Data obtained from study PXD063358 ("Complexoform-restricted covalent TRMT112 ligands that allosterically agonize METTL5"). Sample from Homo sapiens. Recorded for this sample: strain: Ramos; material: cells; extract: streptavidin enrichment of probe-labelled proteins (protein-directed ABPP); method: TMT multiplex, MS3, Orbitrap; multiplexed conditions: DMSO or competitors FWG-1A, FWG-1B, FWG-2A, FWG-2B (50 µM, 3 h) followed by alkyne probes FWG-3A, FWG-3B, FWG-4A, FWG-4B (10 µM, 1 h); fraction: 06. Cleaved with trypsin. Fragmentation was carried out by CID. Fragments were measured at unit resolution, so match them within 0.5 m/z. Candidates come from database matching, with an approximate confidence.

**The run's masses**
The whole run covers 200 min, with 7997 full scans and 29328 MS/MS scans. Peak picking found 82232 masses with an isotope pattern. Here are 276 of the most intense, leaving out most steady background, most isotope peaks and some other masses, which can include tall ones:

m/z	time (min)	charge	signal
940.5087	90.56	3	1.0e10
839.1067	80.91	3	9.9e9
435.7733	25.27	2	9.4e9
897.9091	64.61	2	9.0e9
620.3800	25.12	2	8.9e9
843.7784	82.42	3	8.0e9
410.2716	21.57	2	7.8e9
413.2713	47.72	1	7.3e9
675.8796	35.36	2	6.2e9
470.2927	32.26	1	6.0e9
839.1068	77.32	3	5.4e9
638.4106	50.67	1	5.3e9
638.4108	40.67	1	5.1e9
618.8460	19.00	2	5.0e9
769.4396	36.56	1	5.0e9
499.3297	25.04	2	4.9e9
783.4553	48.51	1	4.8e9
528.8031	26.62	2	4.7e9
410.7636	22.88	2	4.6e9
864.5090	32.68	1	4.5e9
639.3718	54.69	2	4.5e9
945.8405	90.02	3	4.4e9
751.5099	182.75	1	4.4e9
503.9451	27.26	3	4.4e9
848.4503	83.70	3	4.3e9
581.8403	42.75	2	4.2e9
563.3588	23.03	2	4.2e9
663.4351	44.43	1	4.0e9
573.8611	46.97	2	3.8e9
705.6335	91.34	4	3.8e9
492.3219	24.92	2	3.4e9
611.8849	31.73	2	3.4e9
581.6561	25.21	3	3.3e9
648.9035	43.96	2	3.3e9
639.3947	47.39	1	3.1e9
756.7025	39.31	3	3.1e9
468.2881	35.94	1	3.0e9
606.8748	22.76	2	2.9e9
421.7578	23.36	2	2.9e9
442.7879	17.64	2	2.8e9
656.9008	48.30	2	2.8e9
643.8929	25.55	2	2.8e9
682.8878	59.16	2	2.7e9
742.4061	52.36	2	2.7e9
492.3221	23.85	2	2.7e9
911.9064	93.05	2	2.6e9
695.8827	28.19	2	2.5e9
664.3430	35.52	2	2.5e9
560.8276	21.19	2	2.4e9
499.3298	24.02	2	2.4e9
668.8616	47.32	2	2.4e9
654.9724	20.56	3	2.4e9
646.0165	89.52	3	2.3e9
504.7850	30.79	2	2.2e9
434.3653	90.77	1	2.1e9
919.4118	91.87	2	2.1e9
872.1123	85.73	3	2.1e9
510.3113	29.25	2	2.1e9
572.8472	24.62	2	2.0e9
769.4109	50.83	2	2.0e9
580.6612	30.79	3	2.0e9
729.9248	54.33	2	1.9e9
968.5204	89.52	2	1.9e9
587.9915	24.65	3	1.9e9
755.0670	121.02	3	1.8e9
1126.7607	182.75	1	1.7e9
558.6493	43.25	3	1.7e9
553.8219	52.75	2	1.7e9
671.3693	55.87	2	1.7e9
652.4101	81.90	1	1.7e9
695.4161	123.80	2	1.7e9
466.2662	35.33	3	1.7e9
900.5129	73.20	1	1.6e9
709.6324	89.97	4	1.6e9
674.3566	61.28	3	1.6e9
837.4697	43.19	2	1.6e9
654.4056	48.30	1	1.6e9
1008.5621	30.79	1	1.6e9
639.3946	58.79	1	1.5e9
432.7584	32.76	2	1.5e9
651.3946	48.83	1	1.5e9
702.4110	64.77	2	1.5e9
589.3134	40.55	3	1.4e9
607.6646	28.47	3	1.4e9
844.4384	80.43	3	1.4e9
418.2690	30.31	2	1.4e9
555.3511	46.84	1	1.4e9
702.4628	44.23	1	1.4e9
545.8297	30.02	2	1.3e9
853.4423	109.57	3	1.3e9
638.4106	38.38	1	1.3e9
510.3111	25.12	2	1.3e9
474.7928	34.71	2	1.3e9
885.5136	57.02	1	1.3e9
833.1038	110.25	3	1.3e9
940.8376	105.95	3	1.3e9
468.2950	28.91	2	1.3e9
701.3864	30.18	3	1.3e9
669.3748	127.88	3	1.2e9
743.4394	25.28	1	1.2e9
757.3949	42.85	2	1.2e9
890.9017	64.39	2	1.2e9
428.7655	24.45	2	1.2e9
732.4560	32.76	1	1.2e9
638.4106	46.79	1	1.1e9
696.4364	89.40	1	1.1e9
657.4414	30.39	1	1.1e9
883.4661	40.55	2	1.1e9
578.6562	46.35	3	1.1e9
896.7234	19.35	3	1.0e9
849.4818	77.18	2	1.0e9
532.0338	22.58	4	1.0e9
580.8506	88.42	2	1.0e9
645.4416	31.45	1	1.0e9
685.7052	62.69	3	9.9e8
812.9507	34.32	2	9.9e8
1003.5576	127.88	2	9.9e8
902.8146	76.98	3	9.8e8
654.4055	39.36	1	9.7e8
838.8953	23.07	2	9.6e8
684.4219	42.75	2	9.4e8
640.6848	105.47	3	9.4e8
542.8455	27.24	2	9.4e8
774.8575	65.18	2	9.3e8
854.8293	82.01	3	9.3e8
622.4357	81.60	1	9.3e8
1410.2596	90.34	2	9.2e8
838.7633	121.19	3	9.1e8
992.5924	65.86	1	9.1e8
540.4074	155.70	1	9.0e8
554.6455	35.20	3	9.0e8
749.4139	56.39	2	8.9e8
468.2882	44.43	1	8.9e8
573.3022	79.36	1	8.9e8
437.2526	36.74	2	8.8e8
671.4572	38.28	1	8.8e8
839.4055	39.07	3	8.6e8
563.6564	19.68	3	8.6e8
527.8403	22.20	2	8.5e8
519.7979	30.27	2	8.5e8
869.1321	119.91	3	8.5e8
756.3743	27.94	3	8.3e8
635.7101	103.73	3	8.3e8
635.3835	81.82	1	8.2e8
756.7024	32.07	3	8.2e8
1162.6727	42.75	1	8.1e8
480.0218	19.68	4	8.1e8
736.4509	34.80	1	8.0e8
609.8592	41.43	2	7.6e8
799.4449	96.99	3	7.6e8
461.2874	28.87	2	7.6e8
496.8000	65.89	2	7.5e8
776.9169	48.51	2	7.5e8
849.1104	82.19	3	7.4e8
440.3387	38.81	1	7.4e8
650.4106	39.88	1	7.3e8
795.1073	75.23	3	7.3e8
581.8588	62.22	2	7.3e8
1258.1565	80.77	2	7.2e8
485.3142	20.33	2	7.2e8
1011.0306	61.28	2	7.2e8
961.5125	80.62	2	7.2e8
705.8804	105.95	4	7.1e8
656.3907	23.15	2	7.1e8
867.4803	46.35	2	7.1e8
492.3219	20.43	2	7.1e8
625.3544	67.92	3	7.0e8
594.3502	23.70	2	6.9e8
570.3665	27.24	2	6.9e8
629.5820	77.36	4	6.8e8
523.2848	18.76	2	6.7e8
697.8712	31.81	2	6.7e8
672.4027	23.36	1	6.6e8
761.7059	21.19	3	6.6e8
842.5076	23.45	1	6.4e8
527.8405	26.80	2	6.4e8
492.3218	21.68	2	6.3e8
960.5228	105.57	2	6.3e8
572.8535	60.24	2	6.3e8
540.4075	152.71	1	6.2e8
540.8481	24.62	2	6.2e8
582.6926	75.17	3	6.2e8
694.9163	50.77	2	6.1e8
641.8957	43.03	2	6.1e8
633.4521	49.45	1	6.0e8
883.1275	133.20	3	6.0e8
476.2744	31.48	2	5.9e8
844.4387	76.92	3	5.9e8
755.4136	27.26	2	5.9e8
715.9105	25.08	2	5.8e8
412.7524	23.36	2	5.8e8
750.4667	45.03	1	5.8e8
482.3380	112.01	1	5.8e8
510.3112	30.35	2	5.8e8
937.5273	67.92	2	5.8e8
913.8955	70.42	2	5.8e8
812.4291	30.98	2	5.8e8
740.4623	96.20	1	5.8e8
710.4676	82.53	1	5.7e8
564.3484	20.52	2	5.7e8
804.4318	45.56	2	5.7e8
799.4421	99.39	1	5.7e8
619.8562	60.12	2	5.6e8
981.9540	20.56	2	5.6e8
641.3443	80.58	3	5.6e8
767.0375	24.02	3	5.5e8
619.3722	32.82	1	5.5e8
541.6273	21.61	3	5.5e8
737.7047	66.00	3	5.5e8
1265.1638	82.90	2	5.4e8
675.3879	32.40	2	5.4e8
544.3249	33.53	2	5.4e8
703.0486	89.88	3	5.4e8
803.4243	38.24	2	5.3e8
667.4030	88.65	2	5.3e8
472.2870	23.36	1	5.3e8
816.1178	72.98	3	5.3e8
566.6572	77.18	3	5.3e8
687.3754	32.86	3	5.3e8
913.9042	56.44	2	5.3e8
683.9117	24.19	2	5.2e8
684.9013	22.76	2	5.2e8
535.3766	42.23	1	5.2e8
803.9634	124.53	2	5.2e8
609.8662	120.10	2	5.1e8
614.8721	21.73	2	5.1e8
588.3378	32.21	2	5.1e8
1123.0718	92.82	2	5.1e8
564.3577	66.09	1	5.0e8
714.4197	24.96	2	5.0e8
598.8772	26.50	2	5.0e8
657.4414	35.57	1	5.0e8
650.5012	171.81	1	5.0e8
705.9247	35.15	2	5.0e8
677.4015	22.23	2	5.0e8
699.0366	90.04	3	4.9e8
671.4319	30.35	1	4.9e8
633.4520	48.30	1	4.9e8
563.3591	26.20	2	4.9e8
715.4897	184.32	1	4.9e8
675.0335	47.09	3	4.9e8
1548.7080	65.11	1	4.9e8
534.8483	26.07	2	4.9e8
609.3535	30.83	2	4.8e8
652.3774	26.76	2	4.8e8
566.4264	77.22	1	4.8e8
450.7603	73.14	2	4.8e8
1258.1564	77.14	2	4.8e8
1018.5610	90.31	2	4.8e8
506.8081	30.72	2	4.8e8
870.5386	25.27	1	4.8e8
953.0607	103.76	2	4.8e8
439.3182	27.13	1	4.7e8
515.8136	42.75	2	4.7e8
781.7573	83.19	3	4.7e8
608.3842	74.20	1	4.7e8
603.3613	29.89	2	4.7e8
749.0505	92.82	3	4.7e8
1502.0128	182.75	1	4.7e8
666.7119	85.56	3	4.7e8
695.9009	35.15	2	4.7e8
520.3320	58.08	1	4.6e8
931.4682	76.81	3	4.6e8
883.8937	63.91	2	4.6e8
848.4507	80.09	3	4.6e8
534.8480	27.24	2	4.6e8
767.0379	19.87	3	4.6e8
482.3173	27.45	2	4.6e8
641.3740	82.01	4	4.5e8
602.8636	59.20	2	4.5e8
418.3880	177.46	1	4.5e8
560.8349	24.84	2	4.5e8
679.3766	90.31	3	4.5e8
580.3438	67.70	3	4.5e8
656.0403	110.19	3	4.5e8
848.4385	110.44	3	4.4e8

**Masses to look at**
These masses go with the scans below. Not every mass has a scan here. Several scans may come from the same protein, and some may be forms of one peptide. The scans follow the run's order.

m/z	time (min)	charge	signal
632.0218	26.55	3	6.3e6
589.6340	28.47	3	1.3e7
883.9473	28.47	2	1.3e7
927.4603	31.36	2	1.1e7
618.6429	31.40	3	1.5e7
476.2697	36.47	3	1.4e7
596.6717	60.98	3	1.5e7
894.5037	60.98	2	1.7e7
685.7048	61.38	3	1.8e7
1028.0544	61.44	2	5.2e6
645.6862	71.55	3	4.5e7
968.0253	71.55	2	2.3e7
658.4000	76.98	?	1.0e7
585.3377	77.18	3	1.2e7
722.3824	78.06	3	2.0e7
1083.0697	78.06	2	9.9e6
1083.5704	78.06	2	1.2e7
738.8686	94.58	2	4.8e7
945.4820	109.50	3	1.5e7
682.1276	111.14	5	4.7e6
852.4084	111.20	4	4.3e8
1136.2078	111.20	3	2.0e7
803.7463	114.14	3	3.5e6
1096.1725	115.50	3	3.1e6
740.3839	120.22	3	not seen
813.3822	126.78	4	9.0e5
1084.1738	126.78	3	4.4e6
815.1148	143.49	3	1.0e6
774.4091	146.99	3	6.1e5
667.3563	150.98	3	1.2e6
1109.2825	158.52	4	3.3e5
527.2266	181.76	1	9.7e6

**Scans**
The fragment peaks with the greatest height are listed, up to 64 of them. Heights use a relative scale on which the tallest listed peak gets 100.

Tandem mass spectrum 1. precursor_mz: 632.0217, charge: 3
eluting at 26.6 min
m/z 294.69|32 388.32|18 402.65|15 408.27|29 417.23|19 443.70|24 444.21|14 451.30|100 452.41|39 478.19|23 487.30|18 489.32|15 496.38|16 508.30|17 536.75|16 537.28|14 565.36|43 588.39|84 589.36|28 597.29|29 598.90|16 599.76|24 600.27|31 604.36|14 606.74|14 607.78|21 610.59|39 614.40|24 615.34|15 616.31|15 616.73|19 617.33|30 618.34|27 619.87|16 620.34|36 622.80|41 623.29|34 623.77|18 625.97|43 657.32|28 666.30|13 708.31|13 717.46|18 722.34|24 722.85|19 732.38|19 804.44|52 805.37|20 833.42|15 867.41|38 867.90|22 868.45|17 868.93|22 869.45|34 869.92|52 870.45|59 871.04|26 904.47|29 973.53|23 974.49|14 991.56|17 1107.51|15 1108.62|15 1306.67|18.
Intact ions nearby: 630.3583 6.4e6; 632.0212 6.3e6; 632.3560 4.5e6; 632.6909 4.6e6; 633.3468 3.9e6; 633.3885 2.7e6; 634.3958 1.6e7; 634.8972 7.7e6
Match: (tmtpro)-AIENTASVSEHK(tmtpro)
Conf.: very strong
Source protein: Fanconi anemia group D2 protein (FANCD2, Q9BXW9)
Labelled peaks: 451.30 -> y1, 588.39 -> y2, 294.69 -> y2^2, 717.46 -> y3, 804.44 -> y4, 489.32 -> b2, 732.38 -> b4, 833.42 -> b5, 904.47 -> b6, 991.56 -> b7, 1306.67 -> b10, 722.34 -> b11^2, 536.75 -> b8-H2O^2, 973.53 -> b7-H2O or y6-NH3, 625.97 -> parent-H2O^3, 452.41 -> y1 M+1, 805.37 -> y4 M+1

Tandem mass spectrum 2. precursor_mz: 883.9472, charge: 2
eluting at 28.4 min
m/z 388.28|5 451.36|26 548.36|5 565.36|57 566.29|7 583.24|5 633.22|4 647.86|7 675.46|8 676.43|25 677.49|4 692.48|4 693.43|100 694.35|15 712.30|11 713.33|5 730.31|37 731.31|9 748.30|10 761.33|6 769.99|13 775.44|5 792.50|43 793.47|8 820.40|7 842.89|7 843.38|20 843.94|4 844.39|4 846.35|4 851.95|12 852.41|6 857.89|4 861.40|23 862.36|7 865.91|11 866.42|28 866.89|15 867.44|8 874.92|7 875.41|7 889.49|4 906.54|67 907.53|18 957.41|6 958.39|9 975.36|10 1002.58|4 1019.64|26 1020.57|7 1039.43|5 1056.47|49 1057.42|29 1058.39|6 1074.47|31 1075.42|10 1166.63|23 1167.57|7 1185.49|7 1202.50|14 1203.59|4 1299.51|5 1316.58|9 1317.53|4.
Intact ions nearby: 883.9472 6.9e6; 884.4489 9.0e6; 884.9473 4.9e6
Match: EVDEQM(ox)LNVQNK(tmtpro)
Conf.: very strong
Source protein: Tubulin beta chain (TUBB, P07437) (or a close relative)
Labelled peaks: 451.36 -> y1, 565.36 -> y2, 693.43 -> y3, 792.50 -> y4, 906.54 -> y5, 1019.64 -> y6, 1166.63 -> y7, 647.86 -> y8^2, 712.30 -> y9^2, 769.99 -> y10^2, 748.30 -> b6, 861.40 -> b7, 975.36 -> b8, 1074.47 -> b9, 1202.50 -> b10, 1316.58 -> b11, 548.36 -> y2-NH3, 675.46 -> y3-H2O, 676.43 -> y3-NH3, 775.44 -> y4-NH3, 889.49 -> y5-NH3, 1002.58 -> y6-NH3, 583.24 -> b5-H2O, 730.31 -> b6-H2O, 843.38 -> b7-H2O, 957.41 -> b8-H2O, 958.39 -> b8-NH3, 1056.47 -> b9-H2O, 1185.49 -> b10-NH3, 1299.51 -> b11-NH3, 874.92 -> parent-H2O^2, 566.29 -> y2 M+1, 677.49 -> y3-NH3 M+1, 694.35 -> y3 M+1, 731.31 -> b6-H2O M+1, 793.47 -> y4 M+1, 862.36 -> b7 M+1, 907.53 -> y5 M+1, 1020.57 -> y6 M+1, 1075.42 -> b9 M+1, 1167.57 -> y7 M+1, 1203.59 -> b10 M+1, 1317.53 -> b11 M+1

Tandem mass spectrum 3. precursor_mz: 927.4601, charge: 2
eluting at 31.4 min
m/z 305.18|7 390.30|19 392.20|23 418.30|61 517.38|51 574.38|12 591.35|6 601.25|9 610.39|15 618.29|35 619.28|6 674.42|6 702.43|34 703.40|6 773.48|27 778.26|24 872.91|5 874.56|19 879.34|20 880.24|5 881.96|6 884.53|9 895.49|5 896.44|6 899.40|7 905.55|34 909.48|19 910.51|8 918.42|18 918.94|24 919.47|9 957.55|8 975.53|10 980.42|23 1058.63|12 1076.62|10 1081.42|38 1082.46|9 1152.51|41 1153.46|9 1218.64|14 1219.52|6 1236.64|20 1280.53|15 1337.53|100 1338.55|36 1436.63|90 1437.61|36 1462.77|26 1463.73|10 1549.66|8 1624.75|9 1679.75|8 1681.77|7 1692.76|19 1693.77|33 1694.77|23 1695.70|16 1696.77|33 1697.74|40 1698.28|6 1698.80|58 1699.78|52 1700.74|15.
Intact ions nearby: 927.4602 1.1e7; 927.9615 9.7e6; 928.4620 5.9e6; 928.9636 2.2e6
Match: (tmtpro)-LVGQATTTC(cam)PEGC(cam)R
Conf.: very strong
Source protein: Interferon regulatory factor 8 (IRF8, Q02556)
Labelled peaks: 392.20 -> y3, 618.29 -> y5, 778.26 -> y6, 879.34 -> y7, 980.42 -> y8, 1081.42 -> y9, 1152.51 -> y10, 1280.53 -> y11, 1337.53 -> y12, 1436.63 -> y13, 418.30 -> b1, 517.38 -> b2, 574.38 -> b3, 702.43 -> b4, 773.48 -> b5, 874.56 -> b6, 975.53 -> b7, 1076.62 -> b8, 1236.64 -> b9, 1462.77 -> b11, 1679.75 -> b13, 601.25 -> y5-NH3, 957.55 -> b7-H2O, 1058.63 -> b8-H2O, 1218.64 -> b9-H2O, 390.30 -> a1, 674.42 -> a4, 918.42 -> parent-H2O^2, 619.28 -> y5 M+1, 703.40 -> b4 M+1, 880.24 -> y7 M+1, 1082.46 -> y9 M+1, 1153.46 -> y10 M+1, 1219.52 -> b9-H2O M+1, 1338.55 -> y12 M+1, 1437.61 -> y13 M+1, 1463.73 -> b11 M+1

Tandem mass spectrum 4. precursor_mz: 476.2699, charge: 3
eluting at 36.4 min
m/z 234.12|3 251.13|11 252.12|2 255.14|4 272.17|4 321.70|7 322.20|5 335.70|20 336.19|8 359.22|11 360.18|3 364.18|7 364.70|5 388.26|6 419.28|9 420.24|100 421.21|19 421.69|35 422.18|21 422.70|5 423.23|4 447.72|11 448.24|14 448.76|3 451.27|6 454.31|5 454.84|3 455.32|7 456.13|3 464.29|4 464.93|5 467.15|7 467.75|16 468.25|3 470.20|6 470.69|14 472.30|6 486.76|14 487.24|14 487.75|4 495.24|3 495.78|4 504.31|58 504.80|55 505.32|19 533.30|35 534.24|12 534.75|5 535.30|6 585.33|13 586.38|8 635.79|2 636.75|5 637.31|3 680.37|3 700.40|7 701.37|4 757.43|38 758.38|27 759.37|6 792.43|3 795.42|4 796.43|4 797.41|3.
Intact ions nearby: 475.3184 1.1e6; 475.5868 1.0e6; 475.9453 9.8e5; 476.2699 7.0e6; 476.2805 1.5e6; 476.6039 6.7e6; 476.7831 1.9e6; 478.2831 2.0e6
Match: (tmtpro)-DLHGDLLSPR
Conf.: very strong
Source protein: Probable ribonuclease ZC3H12D (ZC3H12D, A2A288)
Labelled peaks: 272.17 -> y2, 359.22 -> y3, 472.30 -> y4, 585.33 -> y5, 700.40 -> y6, 757.43 -> y7, 448.24 -> y8^2, 504.31 -> y9^2, 420.24 -> b1, 533.30 -> b2, 335.70 -> b3^2, 421.69 -> b5^2, 255.14 -> y2-NH3, 454.31 -> y4-H2O, 360.18 -> y3 M+1, 421.21 -> b1 M+1, 534.24 -> b2 M+1, 701.37 -> y6 M+1

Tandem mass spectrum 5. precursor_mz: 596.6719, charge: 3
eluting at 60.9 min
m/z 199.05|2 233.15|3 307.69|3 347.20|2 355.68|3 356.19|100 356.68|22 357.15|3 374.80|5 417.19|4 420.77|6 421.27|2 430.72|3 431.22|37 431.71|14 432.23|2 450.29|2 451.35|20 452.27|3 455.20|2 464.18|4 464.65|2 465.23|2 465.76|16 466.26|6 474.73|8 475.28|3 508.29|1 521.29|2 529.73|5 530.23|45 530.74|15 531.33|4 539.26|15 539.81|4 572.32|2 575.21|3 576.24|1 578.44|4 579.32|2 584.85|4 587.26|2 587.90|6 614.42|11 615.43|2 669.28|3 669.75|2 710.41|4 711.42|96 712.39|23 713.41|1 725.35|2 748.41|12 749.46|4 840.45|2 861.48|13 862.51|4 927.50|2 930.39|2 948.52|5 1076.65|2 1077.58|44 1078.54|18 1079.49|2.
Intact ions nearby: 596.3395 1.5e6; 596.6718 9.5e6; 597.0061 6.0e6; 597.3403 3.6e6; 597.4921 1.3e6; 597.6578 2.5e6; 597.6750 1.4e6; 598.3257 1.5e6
Match: (tmtpro)-SQLDISEPYK(tmtpro)
Conf.: very strong
Source protein: Interferon regulatory factor 8 (IRF8, Q02556)
Labelled peaks: 451.35 -> y1, 614.42 -> y2, 307.69 -> y2^2, 711.42 -> y3, 356.19 -> y3^2, 840.45 -> y4, 420.77 -> y4^2, 927.50 -> y5, 464.18 -> y5^2, 578.44 -> y7^2, 748.41 -> b4, 861.48 -> b5, 431.22 -> b5^2, 948.52 -> b6, 474.73 -> b6^2, 1077.58 -> b7, 539.26 -> b7^2, 587.90 -> b8^2, 669.28 -> b9^2, 465.76 -> b6-H2O^2, 530.23 -> b7-H2O^2, 452.27 -> y1 M+1, 615.43 -> y2 M+1, 712.39 -> y3 M+1, 749.46 -> b4 M+1, 862.51 -> b5 M+1, 1078.54 -> b7 M+1

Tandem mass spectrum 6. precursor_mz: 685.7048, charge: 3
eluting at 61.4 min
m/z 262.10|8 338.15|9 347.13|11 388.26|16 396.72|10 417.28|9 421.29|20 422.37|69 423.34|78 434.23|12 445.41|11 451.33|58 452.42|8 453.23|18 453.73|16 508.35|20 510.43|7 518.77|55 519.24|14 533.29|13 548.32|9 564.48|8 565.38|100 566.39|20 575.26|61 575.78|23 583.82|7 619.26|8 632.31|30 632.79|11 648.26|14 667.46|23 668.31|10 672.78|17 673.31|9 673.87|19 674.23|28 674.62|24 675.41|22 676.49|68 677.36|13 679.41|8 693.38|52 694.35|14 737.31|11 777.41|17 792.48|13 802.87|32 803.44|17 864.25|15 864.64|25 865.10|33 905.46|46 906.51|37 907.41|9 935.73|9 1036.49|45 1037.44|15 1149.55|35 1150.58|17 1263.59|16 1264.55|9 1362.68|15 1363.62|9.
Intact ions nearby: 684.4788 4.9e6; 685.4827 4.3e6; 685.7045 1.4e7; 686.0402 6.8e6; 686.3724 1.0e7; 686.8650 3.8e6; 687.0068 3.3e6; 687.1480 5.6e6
Compared with scan 2, this peptide measures about 288.21 Da heavier. The peaks in common include that scan's y1, y2, y3, y4 and y5. Shifted by that mass: scan 2's b6 to 1036.49, b7 to 1149.55, b8 to 1263.59, b9 to 1362.68.
Match: (tmtpro)-EVDEQMLNVQNK(tmtpro)
Conf.: very strong
Source protein: Tubulin beta chain (TUBB, P07437) (or a close relative)
Labelled peaks: 451.33 -> y1, 565.38 -> y2, 693.38 -> y3, 792.48 -> y4, 396.72 -> y4^2, 906.51 -> y5, 510.43 -> y6^2, 434.23 -> b1, 533.29 -> b2, 648.26 -> b3, 777.41 -> b4, 905.46 -> b5, 1036.49 -> b6, 518.77 -> b6^2, 1149.55 -> b7, 575.26 -> b7^2, 1263.59 -> b8, 632.31 -> b8^2, 1362.68 -> b9, 802.87 -> b11^2, 548.32 -> y2-NH3, 679.41 -> parent-H2O^3, 452.42 -> y1 M+1, 566.39 -> y2 M+1, 694.35 -> y3 M+1, 907.41 -> y5 M+1, 1037.44 -> b6 M+1, 1264.55 -> b8 M+1, 1363.62 -> b9 M+1

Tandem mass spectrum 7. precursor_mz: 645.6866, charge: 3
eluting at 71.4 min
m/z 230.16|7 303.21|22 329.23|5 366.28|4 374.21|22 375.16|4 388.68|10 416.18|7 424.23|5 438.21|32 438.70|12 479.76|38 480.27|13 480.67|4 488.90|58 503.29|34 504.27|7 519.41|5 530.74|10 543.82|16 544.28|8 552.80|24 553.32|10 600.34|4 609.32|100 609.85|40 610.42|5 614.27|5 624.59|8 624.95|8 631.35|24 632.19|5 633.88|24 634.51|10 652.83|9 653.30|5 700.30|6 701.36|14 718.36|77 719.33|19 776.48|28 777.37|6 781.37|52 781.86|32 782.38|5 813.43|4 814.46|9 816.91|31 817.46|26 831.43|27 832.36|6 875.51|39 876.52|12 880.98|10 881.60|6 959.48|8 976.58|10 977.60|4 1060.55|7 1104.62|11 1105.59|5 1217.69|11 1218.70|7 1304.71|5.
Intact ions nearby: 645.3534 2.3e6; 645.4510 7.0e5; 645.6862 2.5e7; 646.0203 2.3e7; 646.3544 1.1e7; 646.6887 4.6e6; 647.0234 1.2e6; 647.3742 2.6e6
Match: (tmtpro)-TLQEVTQLSQEAQR
Conf.: very strong
Source protein: Trifunctional enzyme subunit alpha, mitochondrial (HADHA, P40939)
Labelled peaks: 303.21 -> y2, 374.21 -> y3, 503.29 -> y4, 631.35 -> y5, 718.36 -> y6, 831.43 -> y7, 416.18 -> y7^2, 959.48 -> y8, 480.27 -> y8^2, 1060.55 -> y9, 530.74 -> y9^2, 519.41 -> b2, 776.48 -> b4, 875.51 -> b5, 976.58 -> b6, 488.90 -> b6^2, 1104.62 -> b7, 552.80 -> b7^2, 1217.69 -> b8, 609.32 -> b8^2, 1304.71 -> b9, 652.83 -> b9^2, 781.37 -> b11^2, 816.91 -> b12^2, 880.98 -> b13^2, 614.27 -> y5-NH3, 701.36 -> y6-NH3, 813.43 -> y7-H2O, 814.46 -> y7-NH3, 543.82 -> b7-H2O^2, 600.34 -> b8-H2O^2, 375.16 -> y3 M+1, 504.27 -> y4 M+1, 632.19 -> y5 M+1, 719.33 -> y6 M+1, 777.37 -> b4 M+1, 832.36 -> y7 M+1, 876.52 -> b5 M+1, 977.60 -> b6 M+1, 1105.59 -> b7 M+1, 1218.70 -> b8 M+1

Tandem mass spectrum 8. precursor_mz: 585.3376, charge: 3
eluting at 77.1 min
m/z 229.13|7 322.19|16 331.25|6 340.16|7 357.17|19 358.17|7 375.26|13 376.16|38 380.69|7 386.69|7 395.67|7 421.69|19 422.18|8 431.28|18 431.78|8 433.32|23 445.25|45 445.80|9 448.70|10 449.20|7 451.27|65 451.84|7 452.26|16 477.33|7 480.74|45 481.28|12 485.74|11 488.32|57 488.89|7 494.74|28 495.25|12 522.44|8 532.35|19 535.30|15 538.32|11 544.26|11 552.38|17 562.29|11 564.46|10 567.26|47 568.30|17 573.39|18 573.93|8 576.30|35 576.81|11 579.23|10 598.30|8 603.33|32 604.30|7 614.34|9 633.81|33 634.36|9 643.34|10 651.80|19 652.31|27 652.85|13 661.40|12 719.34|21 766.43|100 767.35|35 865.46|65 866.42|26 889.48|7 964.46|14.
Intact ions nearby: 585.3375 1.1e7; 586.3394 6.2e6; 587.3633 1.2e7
Match: K(tmtpro)VEEVVYDLSIR
Conf.: moderate
Could also be: (tmtpro)-KVEEVVYDLSIR [very weak]
The doubt is over which residue is modified.
Source protein: Translin (TSN, Q15631)
Labelled peaks for the leading candidate: 375.26 -> y3, 488.32 -> y4, 603.33 -> y5, 766.43 -> y6, 865.46 -> y7, 433.32 -> y7^2, 964.46 -> y8, 532.35 -> b2, 331.25 -> b3^2, 395.67 -> b4^2, 889.48 -> b5, 445.25 -> b5^2, 494.74 -> b6^2, 576.30 -> b7^2, 633.81 -> b8^2, 357.17 -> y3-H2O, 538.32 -> y9-H2O^2, 643.34 -> b3-H2O, 485.74 -> b6-H2O^2, 661.40 -> b3 or y11^2, 604.30 -> y5 M+1, 767.35 -> y6 M+1, 866.42 -> y7 M+1

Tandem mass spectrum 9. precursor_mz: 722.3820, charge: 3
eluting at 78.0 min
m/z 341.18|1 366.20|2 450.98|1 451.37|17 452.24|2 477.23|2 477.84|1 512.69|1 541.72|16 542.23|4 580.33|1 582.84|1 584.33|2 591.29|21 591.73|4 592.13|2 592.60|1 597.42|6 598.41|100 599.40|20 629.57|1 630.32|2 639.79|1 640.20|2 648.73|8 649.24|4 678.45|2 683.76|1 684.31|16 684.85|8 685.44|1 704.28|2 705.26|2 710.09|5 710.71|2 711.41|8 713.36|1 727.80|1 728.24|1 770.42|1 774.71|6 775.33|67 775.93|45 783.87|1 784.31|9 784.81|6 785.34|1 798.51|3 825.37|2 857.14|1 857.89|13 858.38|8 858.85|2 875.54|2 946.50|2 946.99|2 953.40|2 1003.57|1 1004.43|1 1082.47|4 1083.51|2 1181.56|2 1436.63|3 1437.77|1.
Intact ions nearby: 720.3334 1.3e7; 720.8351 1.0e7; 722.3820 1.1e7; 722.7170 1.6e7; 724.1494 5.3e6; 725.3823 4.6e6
Match: (tmtpro)-QDYNQEVDASIFK(tmtpro)
Conf.: very strong
Source protein: Interferon regulatory factor 8 (IRF8, Q02556)
Labelled peaks: 451.37 -> y1, 598.41 -> y2, 798.51 -> y4, 825.37 -> b4, 1082.47 -> b6, 541.72 -> b6^2, 1181.56 -> b7, 591.29 -> b7^2, 648.73 -> b8^2, 684.31 -> b9^2, 784.31 -> b11^2, 857.89 -> b12^2, 1436.63 -> b10-H2O, 775.33 -> b11-H2O^2, 452.24 -> y1 M+1, 599.40 -> y2 M+1, 1083.51 -> b6 M+1, 1437.77 -> b10-H2O M+1

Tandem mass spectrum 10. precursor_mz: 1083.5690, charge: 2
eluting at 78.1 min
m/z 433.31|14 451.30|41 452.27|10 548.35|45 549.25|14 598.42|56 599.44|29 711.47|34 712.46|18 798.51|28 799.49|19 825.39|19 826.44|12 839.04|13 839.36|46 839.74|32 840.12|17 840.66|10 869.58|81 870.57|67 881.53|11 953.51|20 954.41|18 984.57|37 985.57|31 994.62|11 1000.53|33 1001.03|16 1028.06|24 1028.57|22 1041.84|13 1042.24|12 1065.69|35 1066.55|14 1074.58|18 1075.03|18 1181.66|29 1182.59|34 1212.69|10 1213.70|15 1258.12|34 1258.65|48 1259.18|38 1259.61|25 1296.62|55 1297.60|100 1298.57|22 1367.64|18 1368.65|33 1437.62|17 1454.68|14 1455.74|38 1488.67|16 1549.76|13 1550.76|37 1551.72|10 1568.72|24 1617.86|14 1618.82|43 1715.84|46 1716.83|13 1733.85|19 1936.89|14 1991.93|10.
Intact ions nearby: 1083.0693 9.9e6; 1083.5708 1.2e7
Against scan 9, this peptide measures about 1.00 Da heavier. Shared peaks include that scan's y1, y2 and y4.
Match: (tmtpro)-Q(deam)DYNQEVDASIFK(tmtpro)
Conf.: weak
Could also be: (tmtpro)-QDYN(deam)QEVDASIFK(tmtpro) [very weak]; (tmtpro)-QDYNQEVDASIFK(tmtpro) isolated at M+1 [very weak]; (tmtpro)-QDYNQ(deam)EVDASIFK(tmtpro) [very weak]
The 1 Da shift has two readings: isotope or deamidation.
Source protein: Interferon regulatory factor 8 (IRF8, Q02556)
Labelled peaks for the leading candidate: 451.30 -> y1, 598.42 -> y2, 711.47 -> y3, 798.51 -> y4, 869.58 -> y5, 984.57 -> y6, 1212.69 -> y8, 1454.68 -> y10, 1617.86 -> y11, 826.44 -> b4, 1182.59 -> b7, 1297.60 -> b8, 1368.65 -> b9, 1455.74 -> b10, 1568.72 -> b11, 1715.84 -> b12, 433.31 -> y1-H2O, 1437.62 -> b10-H2O, 1550.76 -> b11-H2O, 1074.58 -> parent-H2O^2, 452.27 -> y1 M+1, 599.44 -> y2 M+1, 1298.57 -> b8 M+1, 1716.83 -> b12 M+1

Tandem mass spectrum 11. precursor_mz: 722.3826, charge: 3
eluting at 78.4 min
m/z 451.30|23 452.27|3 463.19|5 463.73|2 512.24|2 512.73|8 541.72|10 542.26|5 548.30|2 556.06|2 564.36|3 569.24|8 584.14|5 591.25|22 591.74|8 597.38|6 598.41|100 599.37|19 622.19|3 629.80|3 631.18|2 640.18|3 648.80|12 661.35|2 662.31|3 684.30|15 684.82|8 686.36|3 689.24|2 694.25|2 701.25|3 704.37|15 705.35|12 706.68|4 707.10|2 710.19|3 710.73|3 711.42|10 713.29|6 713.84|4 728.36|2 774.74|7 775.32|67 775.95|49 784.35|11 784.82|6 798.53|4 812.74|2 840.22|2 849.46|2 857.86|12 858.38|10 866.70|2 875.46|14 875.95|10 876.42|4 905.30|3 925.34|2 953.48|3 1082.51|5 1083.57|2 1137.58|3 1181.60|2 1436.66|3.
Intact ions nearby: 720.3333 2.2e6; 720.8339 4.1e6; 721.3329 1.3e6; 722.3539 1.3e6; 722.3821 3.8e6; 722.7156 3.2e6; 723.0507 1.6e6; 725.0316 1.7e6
Same precursor as scan 9 and at about the same time. The peaks in common include that scan's b7, b7^2, b8^2, b9^2, b11^2, y1, y2 and y4.
Match: (tmtpro)-QDYNQEVDASIFK(tmtpro)
Conf.: very strong
Source protein: Interferon regulatory factor 8 (IRF8, Q02556)
Labelled peaks: 451.30 -> y1, 598.41 -> y2, 798.53 -> y4, 548.30 -> b2, 953.48 -> b5, 1082.51 -> b6, 541.72 -> b6^2, 1181.60 -> b7, 591.25 -> b7^2, 648.80 -> b8^2, 684.30 -> b9^2, 784.35 -> b11^2, 775.32 -> b11-H2O^2, 711.42 -> y3 or b3, 857.86 -> b12^2 or y12-H2O^2, 452.27 -> y1 M+1, 599.37 -> y2 M+1

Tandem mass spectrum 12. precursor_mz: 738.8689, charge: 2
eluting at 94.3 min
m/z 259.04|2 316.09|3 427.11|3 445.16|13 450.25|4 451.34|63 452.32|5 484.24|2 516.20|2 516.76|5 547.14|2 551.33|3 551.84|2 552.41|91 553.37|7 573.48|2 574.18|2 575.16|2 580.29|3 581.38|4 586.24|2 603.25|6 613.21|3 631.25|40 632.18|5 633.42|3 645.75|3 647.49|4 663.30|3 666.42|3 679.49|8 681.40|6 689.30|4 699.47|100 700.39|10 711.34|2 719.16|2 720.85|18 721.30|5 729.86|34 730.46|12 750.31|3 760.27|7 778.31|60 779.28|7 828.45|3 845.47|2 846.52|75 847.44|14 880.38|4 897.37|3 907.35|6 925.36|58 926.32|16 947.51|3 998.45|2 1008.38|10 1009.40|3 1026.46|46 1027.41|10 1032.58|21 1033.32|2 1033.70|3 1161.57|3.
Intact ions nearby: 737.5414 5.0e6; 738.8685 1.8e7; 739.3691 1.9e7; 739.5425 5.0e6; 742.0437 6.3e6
Match: DAEEWFFTK(tmtpro)
Conf.: very strong
Source protein: Keratin, type I cytoskeletal 14 (KRT14, P02533) (or a close relative), a common contaminant
Labelled peaks: 451.34 -> y1, 552.41 -> y2, 699.47 -> y3, 846.52 -> y4, 1032.58 -> y5, 516.76 -> y5^2, 1161.57 -> y6, 581.38 -> y6^2, 316.09 -> b3, 445.16 -> b4, 631.25 -> b5, 778.31 -> b6, 925.36 -> b7, 1026.46 -> b8, 828.45 -> y4-H2O, 427.11 -> b4-H2O, 613.21 -> b5-H2O, 760.27 -> b6-H2O, 907.35 -> b7-H2O, 1008.38 -> b8-H2O, 603.25 -> a5, 750.31 -> a6, 897.37 -> a7, 998.45 -> a8, 729.86 -> parent-H2O^2, 452.32 -> y1 M+1, 553.37 -> y2 M+1, 632.18 -> b5 M+1, 700.39 -> y3 M+1, 779.28 -> b6 M+1, 847.44 -> y4 M+1, 926.32 -> b7 M+1, 1009.40 -> b8-H2O M+1, 1027.41 -> b8 M+1

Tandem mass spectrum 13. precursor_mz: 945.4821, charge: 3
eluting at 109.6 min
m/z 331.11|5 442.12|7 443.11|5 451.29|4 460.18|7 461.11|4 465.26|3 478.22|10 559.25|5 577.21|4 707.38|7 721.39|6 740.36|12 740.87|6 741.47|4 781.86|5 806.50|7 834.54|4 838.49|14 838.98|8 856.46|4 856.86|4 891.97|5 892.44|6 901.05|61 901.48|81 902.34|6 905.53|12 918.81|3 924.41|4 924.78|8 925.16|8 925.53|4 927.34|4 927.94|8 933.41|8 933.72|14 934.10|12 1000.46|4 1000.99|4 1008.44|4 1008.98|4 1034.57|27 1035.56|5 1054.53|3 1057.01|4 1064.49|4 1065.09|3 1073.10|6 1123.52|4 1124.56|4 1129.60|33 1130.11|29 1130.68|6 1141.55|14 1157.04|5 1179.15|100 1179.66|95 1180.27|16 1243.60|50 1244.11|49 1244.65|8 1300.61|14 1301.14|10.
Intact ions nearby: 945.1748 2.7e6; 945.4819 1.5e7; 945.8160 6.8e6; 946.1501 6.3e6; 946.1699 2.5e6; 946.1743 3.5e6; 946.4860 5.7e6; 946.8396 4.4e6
Match: (tmtpro)-VSDTVVEPYNATLSVHQLVENTD
Conf.: very strong
Source protein: Tubulin beta chain (TUBB, P07437) (or a close relative)
Labelled peaks: 478.22 -> y4, 577.21 -> y5, 1054.53 -> y9, 1141.55 -> y10, 901.05 -> y16^2, 707.38 -> b4, 806.50 -> b5, 905.53 -> b6, 1034.57 -> b7, 740.36 -> b11^2, 1008.98 -> b16^2, 1073.10 -> b17^2, 1129.60 -> b18^2, 1179.15 -> b19^2, 1243.60 -> b20^2, 1300.61 -> b21^2, 331.11 -> y3-H2O, 460.18 -> y4-H2O, 559.25 -> y5-H2O, 1123.52 -> y10-H2O, 1124.56 -> y10-NH3, 838.49 -> b13-H2O^2, 1035.56 -> b7 M+1

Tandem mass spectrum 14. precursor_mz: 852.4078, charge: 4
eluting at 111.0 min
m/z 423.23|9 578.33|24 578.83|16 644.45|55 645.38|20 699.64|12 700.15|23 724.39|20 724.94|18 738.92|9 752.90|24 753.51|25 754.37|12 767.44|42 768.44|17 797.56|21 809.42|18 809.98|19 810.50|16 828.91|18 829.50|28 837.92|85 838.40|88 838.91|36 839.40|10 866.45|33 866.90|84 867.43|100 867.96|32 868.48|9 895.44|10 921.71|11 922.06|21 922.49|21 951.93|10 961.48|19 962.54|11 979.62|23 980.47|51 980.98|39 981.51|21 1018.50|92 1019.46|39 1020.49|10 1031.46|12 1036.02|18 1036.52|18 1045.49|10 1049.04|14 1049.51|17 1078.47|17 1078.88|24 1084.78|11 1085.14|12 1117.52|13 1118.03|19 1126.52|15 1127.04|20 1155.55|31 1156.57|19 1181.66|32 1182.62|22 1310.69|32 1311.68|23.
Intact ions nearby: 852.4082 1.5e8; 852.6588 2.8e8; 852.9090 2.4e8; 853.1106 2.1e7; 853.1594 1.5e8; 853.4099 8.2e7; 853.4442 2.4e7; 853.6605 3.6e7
Match: (tmtpro)-FWEVISDEHGIDPTGTYHGDSDLQLDR
Conf.: very strong
Source protein: Tubulin beta chain (TUBB, P07437)
Labelled peaks: 644.45 -> y5, 961.48 -> y8, 1018.50 -> y9, 1155.55 -> y10, 578.33 -> y10^2, 738.92 -> y13^2, 837.92 -> y15^2, 895.44 -> y16^2, 951.93 -> y17^2, 980.47 -> y18^2, 1049.04 -> y19^2, 767.44 -> b3, 866.45 -> b4, 979.62 -> b5, 1181.66 -> b7, 1310.69 -> b8, 724.39 -> b9^2, 752.90 -> b10^2, 809.42 -> b11^2, 867.43 -> b12^2, 1127.04 -> b17^2, 1036.02 -> b16-H2O^2, 645.38 -> y5 M+1, 768.44 -> b3 M+1, 962.54 -> y8 M+1, 1019.46 -> y9 M+1, 1156.57 -> y10 M+1, 1182.62 -> b7 M+1, 1311.68 -> b8 M+1

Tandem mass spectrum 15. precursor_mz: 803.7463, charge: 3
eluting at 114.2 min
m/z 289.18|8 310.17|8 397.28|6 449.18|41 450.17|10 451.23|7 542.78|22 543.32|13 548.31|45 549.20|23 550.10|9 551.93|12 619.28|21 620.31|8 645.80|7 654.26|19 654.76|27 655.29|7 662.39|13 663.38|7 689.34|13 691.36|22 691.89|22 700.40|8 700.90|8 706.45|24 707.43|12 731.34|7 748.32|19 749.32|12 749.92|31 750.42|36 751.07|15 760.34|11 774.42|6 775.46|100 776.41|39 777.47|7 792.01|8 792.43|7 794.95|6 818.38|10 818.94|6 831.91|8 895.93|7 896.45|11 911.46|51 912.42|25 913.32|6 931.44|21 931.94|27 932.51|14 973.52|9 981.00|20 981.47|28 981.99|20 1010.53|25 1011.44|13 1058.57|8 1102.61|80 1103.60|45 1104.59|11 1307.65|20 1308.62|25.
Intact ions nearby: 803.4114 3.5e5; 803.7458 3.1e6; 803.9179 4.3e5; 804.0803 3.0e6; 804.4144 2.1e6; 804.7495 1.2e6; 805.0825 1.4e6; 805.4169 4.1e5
Match: (tmtpro)-EVELPTEPSLVYEAVC(cam)NR
Conf.: very strong
Source protein: Receptor-interacting serine/threonine-protein kinase 3 (RIPK3, Q9Y572)
Labelled peaks: 289.18 -> y2, 449.18 -> y3, 548.31 -> y4, 619.28 -> y5, 310.17 -> y5^2, 748.32 -> y6, 911.46 -> y7, 1010.53 -> y8, 1307.65 -> y11, 654.26 -> y11^2, 818.38 -> y14^2, 662.39 -> b3, 775.46 -> b4, 973.52 -> b6, 1102.61 -> b7, 551.93 -> b7^2, 700.40 -> b10^2, 749.92 -> b11^2, 896.45 -> b13^2, 931.44 -> b14^2, 981.00 -> b15^2, 731.34 -> y6-NH3, 760.34 -> y13-H2O^2, 691.36 -> b10-H2O^2, 450.17 -> y3 M+1, 620.31 -> y5 M+1, 663.38 -> b3 M+1, 776.41 -> b4 M+1, 912.42 -> y7 M+1, 1011.44 -> y8 M+1, 1103.60 -> b7 M+1

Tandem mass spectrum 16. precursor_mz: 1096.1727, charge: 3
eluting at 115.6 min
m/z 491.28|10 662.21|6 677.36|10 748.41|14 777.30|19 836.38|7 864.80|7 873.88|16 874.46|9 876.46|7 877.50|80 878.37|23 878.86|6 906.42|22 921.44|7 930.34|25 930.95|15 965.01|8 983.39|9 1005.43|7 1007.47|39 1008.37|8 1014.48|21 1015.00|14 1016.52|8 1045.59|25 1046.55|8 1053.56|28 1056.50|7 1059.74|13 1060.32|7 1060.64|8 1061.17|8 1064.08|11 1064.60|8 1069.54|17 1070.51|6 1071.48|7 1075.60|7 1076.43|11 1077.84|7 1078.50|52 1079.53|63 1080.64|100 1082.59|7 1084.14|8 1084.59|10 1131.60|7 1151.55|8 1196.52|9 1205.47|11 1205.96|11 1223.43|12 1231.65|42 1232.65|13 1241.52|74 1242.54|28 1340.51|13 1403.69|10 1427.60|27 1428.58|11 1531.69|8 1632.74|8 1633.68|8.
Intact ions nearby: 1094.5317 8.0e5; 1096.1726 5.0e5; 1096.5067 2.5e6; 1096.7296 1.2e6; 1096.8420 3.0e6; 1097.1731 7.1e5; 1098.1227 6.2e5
Match: (tmtpro)-SVWAEPAWGDGATGGLSVYATEDDEGDAR
Conf.: very strong
Source protein: Probable ribonuclease ZC3H12D (ZC3H12D, A2A288)
Labelled peaks: 662.21 -> y6, 777.30 -> y7, 906.42 -> y8, 1007.47 -> y9, 1078.50 -> y10, 1241.52 -> y11, 1340.51 -> y12, 1427.60 -> y13, 878.86 -> y17^2, 1205.47 -> y24^2, 491.28 -> b2, 677.36 -> b3, 748.41 -> b4, 877.50 -> b5, 1045.59 -> b7, 1231.65 -> b8, 1403.69 -> b10, 1531.69 -> b12, 1632.74 -> b13, 873.88 -> b15^2, 930.34 -> b16^2, 1223.43 -> y11-H2O, 1196.52 -> y24-H2O^2, 836.38 -> b14-H2O^2, 921.44 -> b16-H2O^2, 965.01 -> b17-H2O^2, 1014.48 -> b18-H2O^2, 1131.60 -> b20-H2O^2, 1008.37 -> y9 M+1, 1046.55 -> b7 M+1, 1232.65 -> b8 M+1, 1242.54 -> y11 M+1, 1428.58 -> y13 M+1, 1633.68 -> b13 M+1

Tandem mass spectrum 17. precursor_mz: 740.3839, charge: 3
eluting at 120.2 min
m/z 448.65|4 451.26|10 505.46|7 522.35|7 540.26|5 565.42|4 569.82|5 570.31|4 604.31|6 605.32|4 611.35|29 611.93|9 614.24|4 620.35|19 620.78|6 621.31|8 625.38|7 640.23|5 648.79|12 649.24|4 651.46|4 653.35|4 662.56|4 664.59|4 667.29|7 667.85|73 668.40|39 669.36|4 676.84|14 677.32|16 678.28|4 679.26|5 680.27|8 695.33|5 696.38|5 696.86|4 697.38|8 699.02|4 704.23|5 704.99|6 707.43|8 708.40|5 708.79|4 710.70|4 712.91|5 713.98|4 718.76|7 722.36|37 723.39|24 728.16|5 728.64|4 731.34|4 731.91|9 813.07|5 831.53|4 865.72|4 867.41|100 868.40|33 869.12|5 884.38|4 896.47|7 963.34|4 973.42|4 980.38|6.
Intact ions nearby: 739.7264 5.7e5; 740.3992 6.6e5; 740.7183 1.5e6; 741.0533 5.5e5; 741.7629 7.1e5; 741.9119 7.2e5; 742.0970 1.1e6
Match: (tmtpro)-DSYLILETLPTEYDSR
Conf.: moderate
Source protein: 26S proteasome regulatory subunit 6A (PSMC3, P17980), if the peptide is right
Labelled peaks: 540.26 -> y4, 867.41 -> y7, 980.38 -> y8, 896.47 -> b5, 620.35 -> b8^2, 677.32 -> b9^2, 611.35 -> b8-H2O^2, 667.85 -> b9-H2O^2, 868.40 -> y7 M+1

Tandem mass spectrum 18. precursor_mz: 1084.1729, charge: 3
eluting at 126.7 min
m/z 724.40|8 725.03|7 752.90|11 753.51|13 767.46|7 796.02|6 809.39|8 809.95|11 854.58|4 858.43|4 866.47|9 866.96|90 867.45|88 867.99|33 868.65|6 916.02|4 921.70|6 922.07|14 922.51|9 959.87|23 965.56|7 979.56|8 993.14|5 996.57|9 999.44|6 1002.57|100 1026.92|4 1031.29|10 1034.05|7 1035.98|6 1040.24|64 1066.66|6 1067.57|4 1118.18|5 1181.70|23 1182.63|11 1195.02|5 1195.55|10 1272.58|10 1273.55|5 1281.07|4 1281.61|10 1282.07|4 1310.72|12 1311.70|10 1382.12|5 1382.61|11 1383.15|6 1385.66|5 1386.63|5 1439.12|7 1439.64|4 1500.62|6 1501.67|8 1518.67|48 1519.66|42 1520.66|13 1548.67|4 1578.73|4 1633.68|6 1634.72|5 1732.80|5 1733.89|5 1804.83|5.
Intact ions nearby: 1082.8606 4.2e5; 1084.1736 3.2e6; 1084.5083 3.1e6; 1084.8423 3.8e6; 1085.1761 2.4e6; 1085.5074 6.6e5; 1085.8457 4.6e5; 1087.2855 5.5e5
Relative to scan 14, this peptide measures about 156.11 Da lighter. Recurring here: scan 14's b4, b5, b7, b8, b9^2, b10^2, b11^2 and b12^2. Shifted by that mass: that scan's y10 to 999.44 (y9 here).
Match: (tmtpro)-FWEVISDEHGIDPTGTYHGDSDLQLD
Conf.: very strong
Source protein: Tubulin beta chain (TUBB, P07437)
Labelled peaks: 999.44 -> y9, 1518.67 -> y14, 1633.68 -> y15, 767.46 -> b3, 866.47 -> b4, 979.56 -> b5, 1066.66 -> b6, 1181.70 -> b7, 1310.72 -> b8, 724.40 -> b9^2, 752.90 -> b10^2, 809.39 -> b11^2, 1732.80 -> b12, 866.96 -> b12^2, 1195.55 -> b18^2, 1281.07 -> b20^2, 1382.61 -> b22^2, 922.07 -> b22^3, 959.87 -> b23^3, 1002.57 -> b24^3, 1040.24 -> b25^3, 1501.67 -> y14-NH3, 1272.58 -> b20-H2O^2 or b20-NH3^2, 1067.57 -> b6 M+1, 1182.63 -> b7 M+1, 1311.70 -> b8 M+1, 1519.66 -> y14 M+1, 1634.72 -> y15 M+1, 1733.89 -> b12 M+1

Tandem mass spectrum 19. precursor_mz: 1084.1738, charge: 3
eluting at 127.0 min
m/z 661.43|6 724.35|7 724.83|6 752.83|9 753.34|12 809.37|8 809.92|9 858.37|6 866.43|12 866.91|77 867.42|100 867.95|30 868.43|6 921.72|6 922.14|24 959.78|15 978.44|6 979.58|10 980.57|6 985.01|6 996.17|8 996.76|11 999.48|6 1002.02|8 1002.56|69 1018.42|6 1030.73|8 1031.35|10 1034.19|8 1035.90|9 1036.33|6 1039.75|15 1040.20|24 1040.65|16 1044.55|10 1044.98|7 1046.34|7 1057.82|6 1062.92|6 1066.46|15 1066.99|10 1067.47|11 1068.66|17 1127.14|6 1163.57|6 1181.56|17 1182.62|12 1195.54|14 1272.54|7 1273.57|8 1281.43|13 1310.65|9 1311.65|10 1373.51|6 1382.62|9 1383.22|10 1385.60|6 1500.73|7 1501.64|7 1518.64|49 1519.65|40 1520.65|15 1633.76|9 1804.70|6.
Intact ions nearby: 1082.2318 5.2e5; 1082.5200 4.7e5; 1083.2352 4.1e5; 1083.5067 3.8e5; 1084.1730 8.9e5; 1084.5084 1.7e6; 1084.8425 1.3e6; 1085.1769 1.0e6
The same precursor as scan 18 and at about the same time. Recurring here: scan 18's b20^2, b22^2, b23^3, b24^3, b25^3, y9, y14 and y15.
Match: (tmtpro)-FWEVISDEHGIDPTGTYHGDSDLQLD
Conf.: very strong
Source protein: Tubulin beta chain (TUBB, P07437)
Labelled peaks: 999.48 -> y9, 1518.64 -> y14, 1633.76 -> y15, 866.43 -> b4, 979.58 -> b5, 1066.46 -> b6, 1181.56 -> b7, 1310.65 -> b8, 724.35 -> b9^2, 753.34 -> b10^2, 809.37 -> b11^2, 867.42 -> b12^2, 1044.98 -> b16^2, 1195.54 -> b18^2, 1281.43 -> b20^2, 1382.62 -> b22^2, 959.78 -> b23^3, 1002.56 -> b24^3, 1040.20 -> b25^3, 1500.73 -> y14-H2O, 1163.57 -> b7-H2O, 1035.90 -> y19^2 or b16-H2O^2, 980.57 -> b5 M+1, 1182.62 -> b7 M+1, 1519.65 -> y14 M+1

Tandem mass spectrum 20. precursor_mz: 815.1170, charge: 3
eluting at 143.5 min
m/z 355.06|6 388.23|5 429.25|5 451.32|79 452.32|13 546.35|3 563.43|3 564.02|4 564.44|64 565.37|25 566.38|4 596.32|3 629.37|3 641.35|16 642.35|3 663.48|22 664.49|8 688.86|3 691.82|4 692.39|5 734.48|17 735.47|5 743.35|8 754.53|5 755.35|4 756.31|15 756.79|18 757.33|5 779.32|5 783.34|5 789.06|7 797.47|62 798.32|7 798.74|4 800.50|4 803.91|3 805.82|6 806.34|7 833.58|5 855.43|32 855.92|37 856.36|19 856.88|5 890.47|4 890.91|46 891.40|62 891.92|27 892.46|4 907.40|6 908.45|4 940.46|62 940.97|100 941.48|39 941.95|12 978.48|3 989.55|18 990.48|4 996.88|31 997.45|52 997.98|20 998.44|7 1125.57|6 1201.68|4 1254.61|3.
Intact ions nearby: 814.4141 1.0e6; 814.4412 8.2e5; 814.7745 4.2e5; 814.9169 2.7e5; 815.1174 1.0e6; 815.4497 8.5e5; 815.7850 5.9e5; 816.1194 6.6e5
Match: (tmtpro)-C(cam)VDEVAFQEEVVAVLK(tmtpro)
Conf.: very strong
Source protein: Replication factor C subunit 4 (RFC4, P35249)
Labelled peaks: 451.32 -> y1, 564.44 -> y2, 663.48 -> y3, 734.48 -> y4, 833.58 -> y5, 907.40 -> b5, 978.48 -> b6, 1125.57 -> b7, 691.82 -> b9^2, 756.79 -> b10^2, 855.92 -> b12^2, 891.40 -> b13^2, 997.45 -> b15^2, 940.46 -> b14^2 or y14^2, 452.32 -> y1 M+1, 565.37 -> y2 M+1, 664.49 -> y3 M+1, 735.47 -> y4 M+1, 908.45 -> b5 M+1

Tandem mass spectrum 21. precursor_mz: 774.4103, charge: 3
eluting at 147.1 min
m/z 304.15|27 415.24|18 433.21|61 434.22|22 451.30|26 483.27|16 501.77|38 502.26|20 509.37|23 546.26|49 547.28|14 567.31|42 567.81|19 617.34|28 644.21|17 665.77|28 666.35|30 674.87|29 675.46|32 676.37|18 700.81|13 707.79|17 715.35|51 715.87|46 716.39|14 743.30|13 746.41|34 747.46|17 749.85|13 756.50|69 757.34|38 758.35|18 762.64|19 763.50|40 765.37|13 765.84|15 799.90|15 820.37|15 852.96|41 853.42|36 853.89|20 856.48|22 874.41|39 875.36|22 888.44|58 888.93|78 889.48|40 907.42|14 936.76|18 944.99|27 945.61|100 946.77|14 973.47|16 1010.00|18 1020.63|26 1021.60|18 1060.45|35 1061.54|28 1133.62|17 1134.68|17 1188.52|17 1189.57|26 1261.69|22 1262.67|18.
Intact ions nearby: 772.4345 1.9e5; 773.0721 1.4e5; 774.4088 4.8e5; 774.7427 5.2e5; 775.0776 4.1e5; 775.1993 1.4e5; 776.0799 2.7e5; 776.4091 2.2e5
Match: (tmtpro)-EELSGSLLQSVQEALEER
Conf.: very strong
Source protein: Mitogen-activated protein kinase kinase kinase kinase 2 (MAP4K2, Q12851)
Labelled peaks: 304.15 -> y2, 433.21 -> y3, 546.26 -> y4, 617.34 -> y5, 746.41 -> y6, 874.41 -> y7, 973.47 -> y8, 1060.45 -> y9, 1188.52 -> y10, 707.79 -> y12^2, 763.50 -> b4, 820.37 -> b5, 907.42 -> b6, 1020.63 -> b7, 1133.62 -> b8, 1261.69 -> b9, 674.87 -> b10^2, 852.96 -> b13^2, 888.93 -> b14^2, 1010.00 -> b16^2, 715.35 -> b11-H2O^2, 547.28 -> y4 M+1, 747.46 -> y6 M+1, 875.36 -> y7 M+1, 1021.60 -> b7 M+1, 1061.54 -> y9 M+1, 1262.67 -> b9 M+1

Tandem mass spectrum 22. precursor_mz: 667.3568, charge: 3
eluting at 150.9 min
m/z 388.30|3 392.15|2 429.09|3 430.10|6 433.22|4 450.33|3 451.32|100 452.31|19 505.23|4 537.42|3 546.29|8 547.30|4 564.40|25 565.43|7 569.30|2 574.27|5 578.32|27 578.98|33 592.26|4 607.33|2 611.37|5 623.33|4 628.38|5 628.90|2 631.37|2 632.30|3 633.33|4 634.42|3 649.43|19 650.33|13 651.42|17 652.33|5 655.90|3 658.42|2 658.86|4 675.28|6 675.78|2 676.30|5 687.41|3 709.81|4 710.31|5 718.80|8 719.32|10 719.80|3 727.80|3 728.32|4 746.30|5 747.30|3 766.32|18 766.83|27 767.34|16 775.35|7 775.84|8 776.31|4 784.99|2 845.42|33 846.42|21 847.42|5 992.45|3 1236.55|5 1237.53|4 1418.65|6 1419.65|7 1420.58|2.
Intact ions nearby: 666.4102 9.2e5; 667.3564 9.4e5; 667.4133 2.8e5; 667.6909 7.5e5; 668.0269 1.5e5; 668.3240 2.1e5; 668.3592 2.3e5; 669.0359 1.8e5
Match: ADM(ox)VIEAVFEDLSLK(tmtpro)
Conf.: very strong
Source protein: Trifunctional enzyme subunit alpha, mitochondrial (HADHA, P40939)
Labelled peaks: 451.32 -> y1, 564.40 -> y2, 651.42 -> y3, 578.32 -> y7^2, 433.22 -> b4, 546.29 -> b5, 746.30 -> b7, 845.42 -> b8, 992.45 -> b9, 1236.55 -> b11, 1418.65 -> b13-H2O, 766.32 -> b14-H2O^2, 452.31 -> y1 M+1, 547.30 -> b5 M+1, 565.43 -> y2 M+1, 652.33 -> y3 M+1, 747.30 -> b7 M+1, 846.42 -> b8 M+1, 1237.53 -> b11 M+1

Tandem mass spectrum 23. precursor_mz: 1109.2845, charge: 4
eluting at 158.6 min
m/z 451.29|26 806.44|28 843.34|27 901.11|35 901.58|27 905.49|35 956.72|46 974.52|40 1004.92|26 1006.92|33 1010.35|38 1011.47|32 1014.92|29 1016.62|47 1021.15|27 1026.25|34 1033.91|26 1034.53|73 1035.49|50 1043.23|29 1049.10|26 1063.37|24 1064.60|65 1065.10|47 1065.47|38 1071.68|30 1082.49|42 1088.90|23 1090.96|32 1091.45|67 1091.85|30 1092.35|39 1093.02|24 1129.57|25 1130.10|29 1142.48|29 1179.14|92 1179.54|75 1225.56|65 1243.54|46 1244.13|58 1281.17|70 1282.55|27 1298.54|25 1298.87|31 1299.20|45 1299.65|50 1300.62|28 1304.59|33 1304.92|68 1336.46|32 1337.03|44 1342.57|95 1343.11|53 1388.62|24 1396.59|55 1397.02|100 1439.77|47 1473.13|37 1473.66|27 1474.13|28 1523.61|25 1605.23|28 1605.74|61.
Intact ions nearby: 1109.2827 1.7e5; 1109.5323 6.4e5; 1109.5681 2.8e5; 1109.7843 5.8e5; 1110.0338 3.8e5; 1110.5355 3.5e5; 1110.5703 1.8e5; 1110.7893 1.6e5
Compared with scan 13, the neutral mass is about 1599.68 Da heavier. Shared peaks include that scan's b5, b6, b7 and b19^2.
Match: (tmtpro)-VSDTVVEPYNATLSVHQLVENTDETYC(cam)IDNEALYDI
Conf.: strong
Source protein: Tubulin beta chain (TUBB, P07437) (or a close relative)
Labelled peaks: 1225.56 -> y10, 1388.62 -> y11, 806.44 -> b5, 905.49 -> b6, 1034.53 -> b7, 1130.10 -> b18^2, 1179.14 -> b19^2, 1244.13 -> b20^2, 1473.13 -> b24^2, 1523.61 -> b25^2, 1605.74 -> b26^2, 1035.49 -> b7 M+1

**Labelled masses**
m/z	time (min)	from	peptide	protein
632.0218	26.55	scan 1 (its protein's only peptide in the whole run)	(tmtpro)-AIENTASVSEHK(tmtpro)	FANCD2 (rests on one peptide)
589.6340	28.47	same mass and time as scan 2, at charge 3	EVDEQM(ox)LNVQNK(tmtpro)	TUBB (or a close relative)
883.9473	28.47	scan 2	EVDEQM(ox)LNVQNK(tmtpro)	TUBB (or a close relative)
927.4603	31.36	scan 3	(tmtpro)-LVGQATTTC(cam)PEGC(cam)R	IRF8
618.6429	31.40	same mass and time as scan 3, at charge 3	(tmtpro)-LVGQATTTC(cam)PEGC(cam)R	IRF8
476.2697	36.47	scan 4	(tmtpro)-DLHGDLLSPR	ZC3H12D
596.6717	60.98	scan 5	(tmtpro)-SQLDISEPYK(tmtpro)	IRF8
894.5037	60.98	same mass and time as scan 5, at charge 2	(tmtpro)-SQLDISEPYK(tmtpro)	IRF8
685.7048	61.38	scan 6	(tmtpro)-EVDEQMLNVQNK(tmtpro)	TUBB (or a close relative)
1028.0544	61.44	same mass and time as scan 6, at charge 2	(tmtpro)-EVDEQMLNVQNK(tmtpro)	TUBB (or a close relative)
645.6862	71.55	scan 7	(tmtpro)-TLQEVTQLSQEAQR	HADHA
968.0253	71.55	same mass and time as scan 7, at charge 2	(tmtpro)-TLQEVTQLSQEAQR	HADHA
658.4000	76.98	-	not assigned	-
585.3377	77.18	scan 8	K(tmtpro)VEEVVYDLSIR (site uncertain)	TSN
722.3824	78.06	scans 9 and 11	(tmtpro)-QDYNQEVDASIFK(tmtpro)	IRF8
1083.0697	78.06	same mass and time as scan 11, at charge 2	(tmtpro)-QDYNQEVDASIFK(tmtpro)	IRF8
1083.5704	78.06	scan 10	(tmtpro)-Q(deam)DYNQEVDASIFK(tmtpro) (uncertain)	IRF8
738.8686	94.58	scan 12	DAEEWFFTK(tmtpro)	KRT14 (or a close relative), a contaminant
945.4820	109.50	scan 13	(tmtpro)-VSDTVVEPYNATLSVHQLVENTD	TUBB (or a close relative)
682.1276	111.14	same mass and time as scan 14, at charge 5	(tmtpro)-FWEVISDEHGIDPTGTYHGDSDLQLDR	TUBB
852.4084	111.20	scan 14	(tmtpro)-FWEVISDEHGIDPTGTYHGDSDLQLDR	TUBB
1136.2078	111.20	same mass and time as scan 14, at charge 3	(tmtpro)-FWEVISDEHGIDPTGTYHGDSDLQLDR	TUBB
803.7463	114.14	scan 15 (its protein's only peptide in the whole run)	(tmtpro)-EVELPTEPSLVYEAVC(cam)NR	RIPK3 (rests on one peptide)
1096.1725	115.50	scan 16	(tmtpro)-SVWAEPAWGDGATGGLSVYATEDDEGDAR	ZC3H12D
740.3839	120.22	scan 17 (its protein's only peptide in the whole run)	(tmtpro)-DSYLILETLPTEYDSR (uncertain)	PSMC3, if the peptide is right (rests on one peptide)
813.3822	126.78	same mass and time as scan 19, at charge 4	(tmtpro)-FWEVISDEHGIDPTGTYHGDSDLQLD	TUBB
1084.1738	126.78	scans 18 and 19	(tmtpro)-FWEVISDEHGIDPTGTYHGDSDLQLD	TUBB
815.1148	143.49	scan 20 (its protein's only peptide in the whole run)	(tmtpro)-C(cam)VDEVAFQEEVVAVLK(tmtpro)	RFC4 (rests on one peptide)
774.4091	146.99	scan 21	(tmtpro)-EELSGSLLQSVQEALEER	MAP4K2
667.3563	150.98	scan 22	ADM(ox)VIEAVFEDLSLK(tmtpro)	HADHA
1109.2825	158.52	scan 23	(tmtpro)-VSDTVVEPYNATLSVHQLVENTDETYC(cam)IDNEALYDI	TUBB (or a close relative)
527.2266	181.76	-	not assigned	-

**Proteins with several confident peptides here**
- Scans 2, 6, 13, 14, 18, 19 and 23: 5 peptides of Tubulin beta chain (TUBB, P07437). These scans cover residues 20-46, 175-210 and 325-336 of its 444 residues. 3 of the peptides could also come from a close relative.
- Scans 3, 5, 9, 10 and 11: 3 peptides of Interferon regulatory factor 8 (IRF8, Q02556). These scans cover residues 46-58, 99-108 and 215-228 of its 426 residues.
- Scans 4 and 16: 2 peptides of Probable ribonuclease ZC3H12D (ZC3H12D, A2A288). These scans cover residues 421-430 and 450-478 of its 527 residues.
- Scans 7 and 22: 2 peptides of Trifunctional enzyme subunit alpha, mitochondrial (HADHA, P40939). These scans cover residues 112-125 and 441-455 of its 763 residues.